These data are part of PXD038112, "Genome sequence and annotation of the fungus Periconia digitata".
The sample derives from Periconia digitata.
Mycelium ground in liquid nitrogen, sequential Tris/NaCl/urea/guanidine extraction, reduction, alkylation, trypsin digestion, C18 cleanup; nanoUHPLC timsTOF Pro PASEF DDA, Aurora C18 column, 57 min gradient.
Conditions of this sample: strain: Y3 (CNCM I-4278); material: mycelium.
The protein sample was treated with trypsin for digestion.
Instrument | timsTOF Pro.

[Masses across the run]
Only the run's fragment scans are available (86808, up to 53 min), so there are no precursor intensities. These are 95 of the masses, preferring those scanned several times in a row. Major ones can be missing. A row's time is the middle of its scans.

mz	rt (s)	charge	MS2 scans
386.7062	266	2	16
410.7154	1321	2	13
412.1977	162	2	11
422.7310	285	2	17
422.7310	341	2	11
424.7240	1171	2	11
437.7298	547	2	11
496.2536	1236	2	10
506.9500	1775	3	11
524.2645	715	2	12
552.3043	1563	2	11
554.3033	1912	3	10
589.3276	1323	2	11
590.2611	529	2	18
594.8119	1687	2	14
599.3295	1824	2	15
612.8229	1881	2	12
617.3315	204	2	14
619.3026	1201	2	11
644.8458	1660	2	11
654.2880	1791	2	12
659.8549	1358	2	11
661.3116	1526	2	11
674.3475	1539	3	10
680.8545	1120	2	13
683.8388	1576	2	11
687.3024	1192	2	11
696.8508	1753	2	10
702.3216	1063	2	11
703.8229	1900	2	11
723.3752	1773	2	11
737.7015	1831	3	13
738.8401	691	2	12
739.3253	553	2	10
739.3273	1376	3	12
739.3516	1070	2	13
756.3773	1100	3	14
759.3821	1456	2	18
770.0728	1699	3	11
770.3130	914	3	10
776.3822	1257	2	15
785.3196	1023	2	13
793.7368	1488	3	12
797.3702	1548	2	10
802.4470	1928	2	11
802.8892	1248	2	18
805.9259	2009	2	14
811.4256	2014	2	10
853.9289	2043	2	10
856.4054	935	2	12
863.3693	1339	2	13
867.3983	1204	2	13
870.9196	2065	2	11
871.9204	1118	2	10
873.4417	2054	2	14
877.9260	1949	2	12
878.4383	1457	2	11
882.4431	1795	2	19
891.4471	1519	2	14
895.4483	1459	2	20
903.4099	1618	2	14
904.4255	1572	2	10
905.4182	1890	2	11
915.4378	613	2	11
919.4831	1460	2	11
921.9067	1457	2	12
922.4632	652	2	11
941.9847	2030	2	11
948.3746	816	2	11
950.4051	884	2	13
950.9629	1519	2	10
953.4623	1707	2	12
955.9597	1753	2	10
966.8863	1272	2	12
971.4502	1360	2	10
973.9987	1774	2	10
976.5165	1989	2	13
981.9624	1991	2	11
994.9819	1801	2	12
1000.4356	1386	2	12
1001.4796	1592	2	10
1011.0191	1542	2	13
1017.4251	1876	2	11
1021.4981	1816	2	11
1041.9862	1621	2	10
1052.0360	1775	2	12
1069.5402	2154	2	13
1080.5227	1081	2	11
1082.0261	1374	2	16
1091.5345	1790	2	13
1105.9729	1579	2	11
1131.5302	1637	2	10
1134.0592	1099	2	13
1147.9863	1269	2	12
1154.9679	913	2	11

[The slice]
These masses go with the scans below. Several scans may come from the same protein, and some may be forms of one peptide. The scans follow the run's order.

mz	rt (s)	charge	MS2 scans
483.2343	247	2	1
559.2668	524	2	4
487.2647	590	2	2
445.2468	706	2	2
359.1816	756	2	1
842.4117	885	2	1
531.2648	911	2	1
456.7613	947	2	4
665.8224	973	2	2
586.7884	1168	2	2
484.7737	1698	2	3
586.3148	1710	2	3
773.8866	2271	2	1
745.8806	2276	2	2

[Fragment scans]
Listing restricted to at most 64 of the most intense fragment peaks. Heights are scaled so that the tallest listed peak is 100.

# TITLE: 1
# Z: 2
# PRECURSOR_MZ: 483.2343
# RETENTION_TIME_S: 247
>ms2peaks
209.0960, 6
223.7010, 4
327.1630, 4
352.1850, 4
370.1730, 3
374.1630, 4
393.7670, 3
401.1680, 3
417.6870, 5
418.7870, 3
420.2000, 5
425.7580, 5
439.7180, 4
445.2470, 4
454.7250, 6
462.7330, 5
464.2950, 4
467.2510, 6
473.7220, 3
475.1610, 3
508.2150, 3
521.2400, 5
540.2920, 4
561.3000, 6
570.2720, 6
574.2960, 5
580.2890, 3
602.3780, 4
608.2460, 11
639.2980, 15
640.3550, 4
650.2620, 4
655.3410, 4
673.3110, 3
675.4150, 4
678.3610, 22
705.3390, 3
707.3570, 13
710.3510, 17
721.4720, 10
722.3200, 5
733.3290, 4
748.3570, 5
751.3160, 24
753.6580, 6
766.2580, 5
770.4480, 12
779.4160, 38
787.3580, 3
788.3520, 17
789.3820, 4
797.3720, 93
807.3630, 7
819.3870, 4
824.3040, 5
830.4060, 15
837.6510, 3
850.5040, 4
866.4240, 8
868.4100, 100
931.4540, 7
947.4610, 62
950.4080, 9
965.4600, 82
Sequence: PASAYTEAR
Estimated probability: 0.95
From: C2H2-type domain-containing protein (PDIGIT_LOCUS11295, A0A9W4UM14)
Labelled peaks: 639.2980 y5; 797.3720 y7; 868.4100 y8; 327.1630 b4; 965.4600 p

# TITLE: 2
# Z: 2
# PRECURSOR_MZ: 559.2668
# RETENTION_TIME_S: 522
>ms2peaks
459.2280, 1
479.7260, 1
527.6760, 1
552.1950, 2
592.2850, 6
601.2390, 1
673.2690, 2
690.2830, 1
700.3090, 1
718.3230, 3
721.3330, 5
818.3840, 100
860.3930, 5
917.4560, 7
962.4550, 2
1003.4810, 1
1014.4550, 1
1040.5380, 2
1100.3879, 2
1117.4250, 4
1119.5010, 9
Sequence: EAVPESTGEAK
Estimated probability: 0.90
From: Carboxylesterase type B domain-containing protein (PDIGIT_LOCUS12080, A0A9W4XNY8)
Labelled peaks: 592.2850 y6; 721.3330 y7; 818.3840 y8; 917.4560 y9; 459.2280 y9++; 601.2390 internal PESTGE

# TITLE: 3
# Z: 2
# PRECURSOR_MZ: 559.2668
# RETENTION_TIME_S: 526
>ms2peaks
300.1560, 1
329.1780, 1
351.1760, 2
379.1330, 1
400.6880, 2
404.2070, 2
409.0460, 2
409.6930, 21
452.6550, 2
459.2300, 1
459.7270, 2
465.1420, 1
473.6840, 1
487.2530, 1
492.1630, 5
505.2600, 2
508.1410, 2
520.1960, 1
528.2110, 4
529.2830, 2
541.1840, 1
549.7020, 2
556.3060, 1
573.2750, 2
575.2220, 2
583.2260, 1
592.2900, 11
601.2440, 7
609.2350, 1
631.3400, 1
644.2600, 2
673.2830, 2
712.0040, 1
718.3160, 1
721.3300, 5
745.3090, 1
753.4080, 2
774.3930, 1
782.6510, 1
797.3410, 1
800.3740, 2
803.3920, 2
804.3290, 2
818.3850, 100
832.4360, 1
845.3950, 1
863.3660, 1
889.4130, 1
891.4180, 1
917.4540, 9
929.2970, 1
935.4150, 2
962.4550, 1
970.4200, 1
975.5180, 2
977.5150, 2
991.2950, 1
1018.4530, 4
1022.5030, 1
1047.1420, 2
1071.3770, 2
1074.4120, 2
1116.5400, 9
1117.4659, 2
The same precursor as scan 2 and at about the same time. The peaks in common include that scan's y6, y7, y8, y9 and y9++.
Sequence: EAVPESTGEAK
Estimated probability: 0.99
From: Carboxylesterase type B domain-containing protein (PDIGIT_LOCUS12080, A0A9W4XNY8)
Labelled peaks: 404.2070 y4; 505.2600 y5; 592.2900 y6; 721.3300 y7; 818.3850 y8; 409.6930 y8++; 917.4540 y9; 459.2300 y9++; 300.1560 b3; 329.1780 y3-H2O; 487.2530 y5-H2O; 800.3740 y8-H2O; 400.6880 y8-H2O++; 601.2440 internal PESTGE

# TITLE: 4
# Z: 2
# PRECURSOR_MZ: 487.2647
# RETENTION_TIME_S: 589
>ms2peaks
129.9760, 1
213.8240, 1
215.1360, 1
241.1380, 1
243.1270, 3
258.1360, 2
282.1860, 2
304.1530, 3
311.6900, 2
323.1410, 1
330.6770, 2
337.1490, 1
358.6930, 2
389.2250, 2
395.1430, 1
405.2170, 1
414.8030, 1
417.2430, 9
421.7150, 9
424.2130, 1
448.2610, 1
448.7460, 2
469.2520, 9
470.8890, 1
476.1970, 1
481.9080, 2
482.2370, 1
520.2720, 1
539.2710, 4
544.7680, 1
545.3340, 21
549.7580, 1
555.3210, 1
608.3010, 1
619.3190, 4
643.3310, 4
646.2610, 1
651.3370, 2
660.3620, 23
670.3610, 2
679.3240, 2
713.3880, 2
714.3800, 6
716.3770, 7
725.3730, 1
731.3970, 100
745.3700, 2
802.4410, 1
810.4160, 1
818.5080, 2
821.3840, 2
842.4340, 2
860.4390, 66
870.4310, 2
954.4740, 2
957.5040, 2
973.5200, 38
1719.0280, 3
Sequence: LEADKLER
Estimated probability: 0.99
From: C2H2-type domain-containing protein (PDIGIT_LOCUS11295, A0A9W4UM14)
Labelled peaks: 417.2430 y3; 545.3340 y4; 660.3620 y5; 731.3970 y6; 860.4390 y7; 643.3310 y5-NH3; 713.3880 y6-H2O; 842.4340 y7-H2O; 421.7150 y7-H2O++; 215.1360 a2; 973.5200 p

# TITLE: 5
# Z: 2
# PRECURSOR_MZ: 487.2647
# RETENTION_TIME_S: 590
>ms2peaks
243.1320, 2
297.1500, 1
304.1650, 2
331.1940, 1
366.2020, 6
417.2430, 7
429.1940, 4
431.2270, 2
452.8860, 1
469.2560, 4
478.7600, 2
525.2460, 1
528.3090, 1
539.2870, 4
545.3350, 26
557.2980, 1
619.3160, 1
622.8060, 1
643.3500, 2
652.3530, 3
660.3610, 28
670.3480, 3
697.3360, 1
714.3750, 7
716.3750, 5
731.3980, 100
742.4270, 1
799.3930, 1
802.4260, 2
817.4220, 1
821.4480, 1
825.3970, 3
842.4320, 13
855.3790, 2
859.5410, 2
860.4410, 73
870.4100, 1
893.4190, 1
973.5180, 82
The same precursor as scan 4 and at about the same time. Shared peaks include scan 4's y3, y4, y5, y6 and y7.
Sequence: LEADKLER
Estimated probability: 0.99
From: C2H2-type domain-containing protein (PDIGIT_LOCUS11295, A0A9W4UM14)
Labelled peaks: 417.2430 y3; 545.3350 y4; 660.3610 y5; 731.3980 y6; 366.2020 y6++; 860.4410 y7; 243.1320 b2; 429.1940 b4; 528.3090 y4-NH3; 714.3750 y6-NH3; 842.4320 y7-H2O; 973.5180 p

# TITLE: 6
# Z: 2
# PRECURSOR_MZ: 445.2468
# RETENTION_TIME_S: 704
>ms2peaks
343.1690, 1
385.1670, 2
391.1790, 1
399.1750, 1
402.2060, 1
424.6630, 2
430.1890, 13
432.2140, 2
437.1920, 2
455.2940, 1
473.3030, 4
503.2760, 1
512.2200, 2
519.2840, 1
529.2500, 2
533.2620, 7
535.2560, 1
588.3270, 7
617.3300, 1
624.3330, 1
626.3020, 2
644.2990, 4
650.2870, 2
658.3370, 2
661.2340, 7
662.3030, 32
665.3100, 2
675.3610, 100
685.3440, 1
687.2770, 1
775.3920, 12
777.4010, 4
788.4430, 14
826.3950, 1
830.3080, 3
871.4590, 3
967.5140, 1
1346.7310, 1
Sequence: TISDQVVK
Estimated probability: 0.75
From: Carboxylesterase type B domain-containing protein (PDIGIT_LOCUS12080, A0A9W4XNY8), if the peptide is right
Labelled peaks: 473.3030 y4; 588.3270 y5; 675.3610 y6; 788.4430 y7; 455.2940 y4-H2O; 658.3370 y6-NH3; 626.3020 b6-H2O

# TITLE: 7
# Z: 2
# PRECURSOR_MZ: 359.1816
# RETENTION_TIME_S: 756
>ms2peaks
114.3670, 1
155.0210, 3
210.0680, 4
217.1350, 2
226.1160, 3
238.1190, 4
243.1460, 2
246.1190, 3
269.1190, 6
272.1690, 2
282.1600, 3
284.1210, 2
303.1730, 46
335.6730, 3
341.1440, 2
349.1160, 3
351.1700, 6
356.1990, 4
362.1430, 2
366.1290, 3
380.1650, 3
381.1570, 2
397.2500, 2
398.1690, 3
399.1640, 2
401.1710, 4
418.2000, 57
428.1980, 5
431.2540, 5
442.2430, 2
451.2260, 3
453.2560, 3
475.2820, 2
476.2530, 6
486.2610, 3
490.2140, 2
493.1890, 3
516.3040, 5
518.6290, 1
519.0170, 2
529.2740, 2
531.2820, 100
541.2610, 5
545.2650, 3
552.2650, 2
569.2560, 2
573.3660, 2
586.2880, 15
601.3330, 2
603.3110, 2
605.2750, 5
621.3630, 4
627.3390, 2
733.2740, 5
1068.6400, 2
Sequence: unknown

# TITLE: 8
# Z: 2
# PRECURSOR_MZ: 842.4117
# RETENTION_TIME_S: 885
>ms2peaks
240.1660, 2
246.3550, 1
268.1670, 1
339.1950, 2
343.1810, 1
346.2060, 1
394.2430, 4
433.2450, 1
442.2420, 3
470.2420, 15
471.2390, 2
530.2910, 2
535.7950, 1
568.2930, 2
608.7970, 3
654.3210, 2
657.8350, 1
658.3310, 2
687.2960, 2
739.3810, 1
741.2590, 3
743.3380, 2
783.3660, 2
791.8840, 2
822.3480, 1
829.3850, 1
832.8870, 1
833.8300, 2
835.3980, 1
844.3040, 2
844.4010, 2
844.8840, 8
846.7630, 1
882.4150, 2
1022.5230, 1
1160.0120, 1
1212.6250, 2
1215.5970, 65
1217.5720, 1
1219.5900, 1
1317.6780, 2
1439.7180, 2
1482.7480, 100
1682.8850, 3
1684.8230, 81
Sequence: unidentified

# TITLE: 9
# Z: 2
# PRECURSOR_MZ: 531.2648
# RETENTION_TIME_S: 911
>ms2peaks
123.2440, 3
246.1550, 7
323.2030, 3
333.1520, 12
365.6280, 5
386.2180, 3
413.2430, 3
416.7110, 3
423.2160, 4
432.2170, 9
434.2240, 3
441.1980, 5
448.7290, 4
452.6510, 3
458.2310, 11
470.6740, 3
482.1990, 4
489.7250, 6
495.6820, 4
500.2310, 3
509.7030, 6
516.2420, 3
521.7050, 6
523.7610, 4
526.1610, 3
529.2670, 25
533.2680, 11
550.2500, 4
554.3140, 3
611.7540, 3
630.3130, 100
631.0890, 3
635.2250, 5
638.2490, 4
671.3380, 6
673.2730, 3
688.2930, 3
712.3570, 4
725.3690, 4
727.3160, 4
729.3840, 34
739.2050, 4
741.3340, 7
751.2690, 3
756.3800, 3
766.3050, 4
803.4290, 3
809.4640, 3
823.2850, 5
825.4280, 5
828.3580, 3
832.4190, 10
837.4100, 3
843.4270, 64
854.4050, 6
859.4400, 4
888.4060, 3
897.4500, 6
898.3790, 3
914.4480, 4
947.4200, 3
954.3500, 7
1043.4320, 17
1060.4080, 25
Sequence: FANVTAPDAR
Estimated probability: 0.99
From: Malate/L-lactate dehydrogenase (PDIGIT_LOCUS9566, A0A9W4UHU2)
Labelled peaks: 246.1550 y2; 458.2310 y4; 529.2670 y5; 630.3130 y6; 729.3840 y7; 843.4270 y8; 914.4480 y9; 333.1520 b3; 432.2170 b4; 533.2680 b5; 441.1980 y4-NH3; 712.3570 y7-NH3; 825.4280 y8-H2O; 897.4500 y9-NH3; 448.7290 y9-H2O++; 516.2420 b5-NH3

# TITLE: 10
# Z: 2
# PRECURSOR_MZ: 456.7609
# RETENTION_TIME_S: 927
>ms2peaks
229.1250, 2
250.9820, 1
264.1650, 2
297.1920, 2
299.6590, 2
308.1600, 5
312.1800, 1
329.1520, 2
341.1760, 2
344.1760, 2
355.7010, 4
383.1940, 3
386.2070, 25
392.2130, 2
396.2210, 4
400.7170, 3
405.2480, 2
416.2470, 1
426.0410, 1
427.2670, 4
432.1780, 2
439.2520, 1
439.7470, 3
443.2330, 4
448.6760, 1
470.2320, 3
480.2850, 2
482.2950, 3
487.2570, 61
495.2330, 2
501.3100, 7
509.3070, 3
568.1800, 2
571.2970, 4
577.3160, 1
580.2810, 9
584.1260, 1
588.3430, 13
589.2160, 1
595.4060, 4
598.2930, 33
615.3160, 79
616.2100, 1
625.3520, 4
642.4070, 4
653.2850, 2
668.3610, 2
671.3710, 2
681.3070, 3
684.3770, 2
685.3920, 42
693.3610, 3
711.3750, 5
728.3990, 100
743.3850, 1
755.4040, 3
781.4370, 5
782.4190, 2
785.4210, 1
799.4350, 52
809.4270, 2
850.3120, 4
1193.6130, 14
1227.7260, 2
Sequence: LALQTPGGR
Estimated probability: 0.95
From: C2H2-type domain-containing protein (PDIGIT_LOCUS11295, A0A9W4UM14)
Labelled peaks: 386.2070 y4; 487.2570 y5; 615.3160 y6; 308.1600 y6++; 728.3990 y7; 799.4350 y8; 470.2320 y5-NH3; 598.2930 y6-NH3; 711.3750 y7-NH3; 355.7010 y7-H2O++; 509.3070 b5-H2O

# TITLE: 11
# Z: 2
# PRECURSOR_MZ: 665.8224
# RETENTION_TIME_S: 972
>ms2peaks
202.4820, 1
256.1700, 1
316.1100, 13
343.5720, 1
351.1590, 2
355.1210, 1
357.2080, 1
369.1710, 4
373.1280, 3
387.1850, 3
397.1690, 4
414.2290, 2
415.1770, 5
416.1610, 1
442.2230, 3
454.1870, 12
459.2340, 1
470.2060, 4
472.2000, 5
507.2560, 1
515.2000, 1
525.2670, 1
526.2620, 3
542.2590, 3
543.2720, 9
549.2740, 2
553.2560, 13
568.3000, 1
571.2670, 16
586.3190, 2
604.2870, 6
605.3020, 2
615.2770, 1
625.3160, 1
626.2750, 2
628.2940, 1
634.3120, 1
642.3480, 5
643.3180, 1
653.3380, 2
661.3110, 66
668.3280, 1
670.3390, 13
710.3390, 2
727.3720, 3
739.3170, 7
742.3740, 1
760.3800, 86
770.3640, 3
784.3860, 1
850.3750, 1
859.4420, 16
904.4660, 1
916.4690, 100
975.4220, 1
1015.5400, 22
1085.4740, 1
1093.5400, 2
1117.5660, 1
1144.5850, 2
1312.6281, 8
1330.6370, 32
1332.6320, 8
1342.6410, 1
Sequence: EGEVGVVGGGDEVK
Estimated probability: 0.99
From: Uncharacterized protein (PDIGIT_LOCUS14658, A0A9W4USD9)
Labelled peaks: 604.2870 y6; 661.3110 y7; 760.3800 y8; 859.4420 y9; 916.4690 y10; 1015.5400 y11; 1144.5850 y12; 316.1100 b3; 415.1770 b4; 472.2000 b5; 571.2670 b6; 670.3390 b7; 727.3720 b8; 784.3860 b9; 1085.4740 b12; 357.2080 y3-H2O; 742.3740 y8-H2O; 397.1690 b4-H2O; 454.1870 b5-H2O; 553.2560 b6-H2O; 387.1850 a4; 543.2720 a6; 1330.6370 p

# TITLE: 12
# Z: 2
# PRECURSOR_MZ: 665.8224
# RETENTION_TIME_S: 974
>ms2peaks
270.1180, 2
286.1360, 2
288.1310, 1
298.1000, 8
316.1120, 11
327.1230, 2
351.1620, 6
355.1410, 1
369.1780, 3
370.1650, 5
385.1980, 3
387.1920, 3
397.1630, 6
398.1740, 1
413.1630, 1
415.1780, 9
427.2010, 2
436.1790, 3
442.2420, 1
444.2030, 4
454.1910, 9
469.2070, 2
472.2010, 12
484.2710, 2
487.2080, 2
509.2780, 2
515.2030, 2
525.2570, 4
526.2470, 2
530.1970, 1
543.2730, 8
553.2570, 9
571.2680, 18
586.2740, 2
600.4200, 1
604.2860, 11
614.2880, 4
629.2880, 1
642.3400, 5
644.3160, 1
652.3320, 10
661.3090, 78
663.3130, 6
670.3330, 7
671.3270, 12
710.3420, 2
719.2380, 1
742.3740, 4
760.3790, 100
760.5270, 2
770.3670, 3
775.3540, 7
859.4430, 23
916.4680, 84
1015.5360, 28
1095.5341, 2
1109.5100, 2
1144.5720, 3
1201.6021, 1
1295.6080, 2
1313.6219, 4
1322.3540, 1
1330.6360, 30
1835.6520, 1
The same precursor as scan 11 and at about the same time. The peaks in common include scan 11's b7, y6, y7, y8, y9, y10, y11 and y12.
Sequence: EGEVGVVGGGDEVK
Estimated probability: 0.99
From: Uncharacterized protein (PDIGIT_LOCUS14658, A0A9W4USD9)
Labelled peaks: 604.2860 y6; 661.3090 y7; 760.3790 y8; 859.4430 y9; 916.4680 y10; 1015.5360 y11; 1144.5720 y12; 1201.6021 y13; 316.1120 b3; 415.1780 b4; 472.2010 b5; 571.2680 b6; 670.3330 b7; 586.2740 y6-H2O; 742.3740 y8-H2O; 298.1000 b3-H2O; 397.1630 b4-H2O; 454.1910 b5-H2O; 553.2570 b6-H2O; 652.3320 b7-H2O; 444.2030 a5; 543.2730 a6; 642.3400 a7; 1330.6360 p; 286.1360 internal GEV

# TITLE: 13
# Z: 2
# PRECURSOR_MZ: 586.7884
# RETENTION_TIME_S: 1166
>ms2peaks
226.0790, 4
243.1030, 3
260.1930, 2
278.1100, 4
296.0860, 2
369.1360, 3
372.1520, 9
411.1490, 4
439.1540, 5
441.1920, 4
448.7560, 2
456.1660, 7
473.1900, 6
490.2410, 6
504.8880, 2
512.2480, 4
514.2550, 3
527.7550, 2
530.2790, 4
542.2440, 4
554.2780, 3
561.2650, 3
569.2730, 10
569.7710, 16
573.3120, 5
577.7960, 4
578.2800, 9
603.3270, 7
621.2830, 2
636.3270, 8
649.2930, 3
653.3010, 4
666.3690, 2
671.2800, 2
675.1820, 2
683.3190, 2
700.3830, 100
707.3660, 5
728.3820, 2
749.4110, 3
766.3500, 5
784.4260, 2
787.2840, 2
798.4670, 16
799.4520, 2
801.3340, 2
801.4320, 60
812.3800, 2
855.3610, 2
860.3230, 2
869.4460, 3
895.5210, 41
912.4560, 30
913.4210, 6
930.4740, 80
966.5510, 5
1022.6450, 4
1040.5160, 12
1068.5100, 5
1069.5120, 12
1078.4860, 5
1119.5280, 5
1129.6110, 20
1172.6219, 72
Sequence: NQETPIDDLK
Estimated probability: 0.99
From: C2H2-type domain-containing protein (PDIGIT_LOCUS11295, A0A9W4UM14)
Labelled peaks: 260.1930 y2; 490.2410 y4; 603.3270 y5; 700.3830 y6; 801.4320 y7; 930.4740 y8; 243.1030 b2; 372.1520 b3; 473.1900 b4; 683.3190 b6; 912.4560 y8-H2O; 1040.5160 y9-H2O; 226.0790 b2-NH3; 456.1660 b4-NH3; 577.7960 p-H2O++; 578.2800 p-NH3++; 441.1920 internal PIDD; 554.2780 internal PIDDL

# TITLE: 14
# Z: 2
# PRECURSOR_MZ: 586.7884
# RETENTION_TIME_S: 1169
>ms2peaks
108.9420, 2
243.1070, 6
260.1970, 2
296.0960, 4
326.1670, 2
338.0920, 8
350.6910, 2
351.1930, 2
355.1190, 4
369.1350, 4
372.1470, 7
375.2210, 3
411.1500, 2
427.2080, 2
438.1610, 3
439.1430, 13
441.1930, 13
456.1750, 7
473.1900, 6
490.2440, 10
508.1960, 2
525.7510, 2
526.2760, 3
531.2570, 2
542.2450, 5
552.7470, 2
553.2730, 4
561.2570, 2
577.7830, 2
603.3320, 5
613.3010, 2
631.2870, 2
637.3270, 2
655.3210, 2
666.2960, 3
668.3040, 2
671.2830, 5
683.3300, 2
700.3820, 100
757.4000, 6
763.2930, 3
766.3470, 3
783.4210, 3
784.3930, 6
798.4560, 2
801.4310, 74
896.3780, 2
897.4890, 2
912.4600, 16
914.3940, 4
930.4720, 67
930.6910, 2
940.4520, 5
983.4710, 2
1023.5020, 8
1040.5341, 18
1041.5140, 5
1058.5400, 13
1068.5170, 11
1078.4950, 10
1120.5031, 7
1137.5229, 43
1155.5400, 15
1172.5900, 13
The same precursor as scan 13 and at about the same time. Shared peaks include scan 13's b4, b6, y2, y4, y5, y6, y7 and y8.
Sequence: NQETPIDDLK
Estimated probability: 0.99
From: C2H2-type domain-containing protein (PDIGIT_LOCUS11295, A0A9W4UM14)
Labelled peaks: 260.1970 y2; 375.2210 y3; 490.2440 y4; 603.3320 y5; 700.3820 y6; 350.6910 y6++; 801.4310 y7; 930.4720 y8; 1058.5400 y9; 243.1070 b2; 372.1470 b3; 473.1900 b4; 683.3300 b6; 783.4210 y7-H2O; 784.3930 y7-NH3; 912.4600 y8-H2O; 1040.5341 y9-H2O; 1041.5140 y9-NH3; 355.1190 b3-NH3; 456.1750 b4-NH3; 666.2960 b6-NH3; 577.7830 p-H2O++; 326.1670 internal PID; 441.1930 internal PIDD

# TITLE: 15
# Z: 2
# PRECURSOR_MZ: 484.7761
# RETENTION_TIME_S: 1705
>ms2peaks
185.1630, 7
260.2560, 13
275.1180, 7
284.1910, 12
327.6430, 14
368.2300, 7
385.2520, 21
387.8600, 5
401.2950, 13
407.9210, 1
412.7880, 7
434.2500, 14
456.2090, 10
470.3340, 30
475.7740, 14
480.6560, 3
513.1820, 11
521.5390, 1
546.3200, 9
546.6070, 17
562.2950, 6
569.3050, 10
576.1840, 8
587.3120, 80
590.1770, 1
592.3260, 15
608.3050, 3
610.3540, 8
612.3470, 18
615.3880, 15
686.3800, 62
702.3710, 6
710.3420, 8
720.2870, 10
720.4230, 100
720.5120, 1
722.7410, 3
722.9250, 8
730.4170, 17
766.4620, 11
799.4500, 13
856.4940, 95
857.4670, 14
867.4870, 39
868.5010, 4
Sequence: no peptide assigned

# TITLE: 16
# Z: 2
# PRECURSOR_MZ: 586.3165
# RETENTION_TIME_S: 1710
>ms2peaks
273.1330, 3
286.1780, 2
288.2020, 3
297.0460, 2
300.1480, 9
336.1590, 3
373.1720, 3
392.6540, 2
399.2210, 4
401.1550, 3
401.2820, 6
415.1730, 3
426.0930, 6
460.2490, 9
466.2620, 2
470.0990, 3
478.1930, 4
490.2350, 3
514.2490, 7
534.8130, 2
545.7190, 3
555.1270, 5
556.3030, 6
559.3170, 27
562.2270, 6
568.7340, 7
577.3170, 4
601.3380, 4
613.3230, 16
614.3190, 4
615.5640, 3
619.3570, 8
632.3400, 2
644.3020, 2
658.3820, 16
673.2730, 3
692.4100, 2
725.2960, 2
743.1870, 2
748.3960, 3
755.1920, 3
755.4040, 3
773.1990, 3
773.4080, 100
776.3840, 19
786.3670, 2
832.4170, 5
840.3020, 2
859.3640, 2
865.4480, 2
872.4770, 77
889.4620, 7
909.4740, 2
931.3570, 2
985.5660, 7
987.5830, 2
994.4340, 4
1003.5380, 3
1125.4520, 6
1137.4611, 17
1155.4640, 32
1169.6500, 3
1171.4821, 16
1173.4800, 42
Sequence: GELVDVVVEGR
Estimated probability: 0.99
From: Uncharacterized protein (PDIGIT_LOCUS14658, A0A9W4USD9)
Labelled peaks: 460.2490 y4; 559.3170 y5; 658.3820 y6; 773.4080 y7; 872.4770 y8; 985.5660 y9; 399.2210 b4; 514.2490 b5; 613.3230 b6; 755.4040 y7-H2O; 577.3170 p-H2O++

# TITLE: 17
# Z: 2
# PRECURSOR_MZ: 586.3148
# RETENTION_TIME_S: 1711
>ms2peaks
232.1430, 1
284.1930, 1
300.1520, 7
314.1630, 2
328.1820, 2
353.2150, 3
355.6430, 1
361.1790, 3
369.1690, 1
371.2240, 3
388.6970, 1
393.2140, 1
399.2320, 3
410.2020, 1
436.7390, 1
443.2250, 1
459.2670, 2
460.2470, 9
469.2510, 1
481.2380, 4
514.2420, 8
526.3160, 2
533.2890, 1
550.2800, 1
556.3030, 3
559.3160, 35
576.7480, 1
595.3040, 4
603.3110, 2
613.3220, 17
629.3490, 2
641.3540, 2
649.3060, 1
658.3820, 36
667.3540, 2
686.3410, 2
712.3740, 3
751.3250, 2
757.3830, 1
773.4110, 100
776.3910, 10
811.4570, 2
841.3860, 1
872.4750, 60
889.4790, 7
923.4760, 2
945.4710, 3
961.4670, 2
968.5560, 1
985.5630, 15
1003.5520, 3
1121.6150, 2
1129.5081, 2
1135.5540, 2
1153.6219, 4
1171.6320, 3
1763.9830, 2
The same precursor as scan 16 and at about the same time. Shared peaks include that scan's b5, b6, y4, y5, y6, y7, y8 and y9.
Sequence: GELVDVVVEGR
Estimated probability: 0.99
From: Uncharacterized protein (PDIGIT_LOCUS14658, A0A9W4USD9)
Labelled peaks: 232.1430 y2; 361.1790 y3; 460.2470 y4; 559.3160 y5; 658.3820 y6; 773.4110 y7; 872.4750 y8; 436.7390 y8++; 985.5630 y9; 300.1520 b3; 514.2420 b5; 613.3220 b6; 712.3740 b7; 811.4570 b8; 443.2250 y4-NH3; 641.3540 y6-NH3; 968.5560 y9-NH3; 595.3040 b6-H2O; 328.1820 internal LVD

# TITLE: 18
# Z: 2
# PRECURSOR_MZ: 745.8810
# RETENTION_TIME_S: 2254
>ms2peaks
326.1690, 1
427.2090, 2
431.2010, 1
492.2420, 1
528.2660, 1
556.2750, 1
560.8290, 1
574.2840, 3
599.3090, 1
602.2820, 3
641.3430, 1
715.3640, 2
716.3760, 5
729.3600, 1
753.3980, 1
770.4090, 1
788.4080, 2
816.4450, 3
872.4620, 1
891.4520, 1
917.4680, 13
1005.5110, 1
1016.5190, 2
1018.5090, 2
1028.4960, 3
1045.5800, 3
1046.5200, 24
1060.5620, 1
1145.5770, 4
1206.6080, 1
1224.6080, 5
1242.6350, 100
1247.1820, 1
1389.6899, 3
Sequence: TFPVETTLFEVAH
Estimated probability: 0.99
From: C2H2-type domain-containing protein (PDIGIT_LOCUS11295, A0A9W4UM14)
Labelled peaks: 602.2820 y5; 715.3640 y6; 917.4680 y8; 1046.5200 y9; 1145.5770 y10; 1242.6350 y11; 1389.6899 y12; 574.2840 b5; 1028.4960 y9-H2O; 1224.6080 y11-H2O; 556.2750 b5-H2O; 1018.5090 b9-H2O; 326.1690 internal PVE; 528.2660 internal PVETT; 641.3430 internal PVETTL

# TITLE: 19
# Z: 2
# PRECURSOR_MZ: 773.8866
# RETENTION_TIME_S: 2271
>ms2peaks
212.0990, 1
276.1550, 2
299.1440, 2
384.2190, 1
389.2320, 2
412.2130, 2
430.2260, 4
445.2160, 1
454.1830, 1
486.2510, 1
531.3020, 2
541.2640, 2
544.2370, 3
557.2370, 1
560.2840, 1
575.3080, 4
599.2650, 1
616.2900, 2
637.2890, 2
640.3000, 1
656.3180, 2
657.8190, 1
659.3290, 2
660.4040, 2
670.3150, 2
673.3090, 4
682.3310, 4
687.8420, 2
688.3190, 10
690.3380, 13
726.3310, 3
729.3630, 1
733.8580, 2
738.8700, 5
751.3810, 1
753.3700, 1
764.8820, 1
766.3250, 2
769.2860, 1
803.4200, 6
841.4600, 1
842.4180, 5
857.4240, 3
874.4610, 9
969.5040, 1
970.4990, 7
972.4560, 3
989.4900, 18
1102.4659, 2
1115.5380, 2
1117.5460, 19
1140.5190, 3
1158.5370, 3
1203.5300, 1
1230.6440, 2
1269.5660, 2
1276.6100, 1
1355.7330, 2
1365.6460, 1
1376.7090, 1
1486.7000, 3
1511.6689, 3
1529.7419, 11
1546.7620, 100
Sequence: ATGSLQDAIDWLEK
Estimated probability: 0.99
From: C2H2-type domain-containing protein (PDIGIT_LOCUS11295, A0A9W4UM14)
Labelled peaks: 276.1550 y2; 389.2320 y3; 575.3080 y4; 690.3380 y5; 803.4200 y6; 874.4610 y7; 989.4900 y8; 1117.5460 y9; 1230.6440 y10; 659.3290 y11++; 687.8420 y12++; 430.2260 b5; 673.3090 b7; 857.4240 b9; 972.4560 b10; 1158.5370 b11; 486.2510 y8-H2O++; 729.3630 y13-H2O++; 212.0990 b3-H2O; 412.2130 b5-H2O; 541.2640 b6-NH3; 726.3310 b8-H2O; 1140.5190 b11-H2O; 764.8820 p-H2O++; 1546.7620 p; 544.2370 internal DWLE

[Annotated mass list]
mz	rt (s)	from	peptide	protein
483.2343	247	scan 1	PASAYTEAR	C2H2-type domain-containing protein (A0A9W4UM14)
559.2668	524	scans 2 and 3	EAVPESTGEAK	Carboxylesterase type B domain-containing protein (A0A9W4XNY8)
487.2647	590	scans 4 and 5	LEADKLER	C2H2-type domain-containing protein (A0A9W4UM14)
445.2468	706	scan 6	TISDQVVK (uncertain)	Carboxylesterase type B domain-containing protein (A0A9W4XNY8), if the peptide is right
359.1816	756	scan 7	unknown	-
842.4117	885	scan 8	unknown	-
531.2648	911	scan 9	FANVTAPDAR	Malate/L-lactate dehydrogenase (A0A9W4UHU2)
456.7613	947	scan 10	LALQTPGGR	C2H2-type domain-containing protein (A0A9W4UM14)
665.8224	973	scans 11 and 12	EGEVGVVGGGDEVK	Uncharacterized protein (A0A9W4USD9)
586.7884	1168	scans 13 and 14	NQETPIDDLK	C2H2-type domain-containing protein (A0A9W4UM14)
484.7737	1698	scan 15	unknown	-
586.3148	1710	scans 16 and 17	GELVDVVVEGR	Uncharacterized protein (A0A9W4USD9)
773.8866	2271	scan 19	ATGSLQDAIDWLEK	C2H2-type domain-containing protein (A0A9W4UM14)
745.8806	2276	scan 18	TFPVETTLFEVAH	C2H2-type domain-containing protein (A0A9W4UM14)

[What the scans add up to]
- Scans 1, 4, 5, 10, 13, 14, 18 and 19: 6 peptides of C2H2-type domain-containing protein (PDIGIT_LOCUS11295, A0A9W4UM14). These scans cover residues 70-93, 236-243, 278-295 and 299-311 of its 355 residues.
- Scans 11, 12, 16 and 17: 2 peptides of Uncharacterized protein (PDIGIT_LOCUS14658, A0A9W4USD9). These scans cover residues 100-110 and 115-128 of its 140 residues.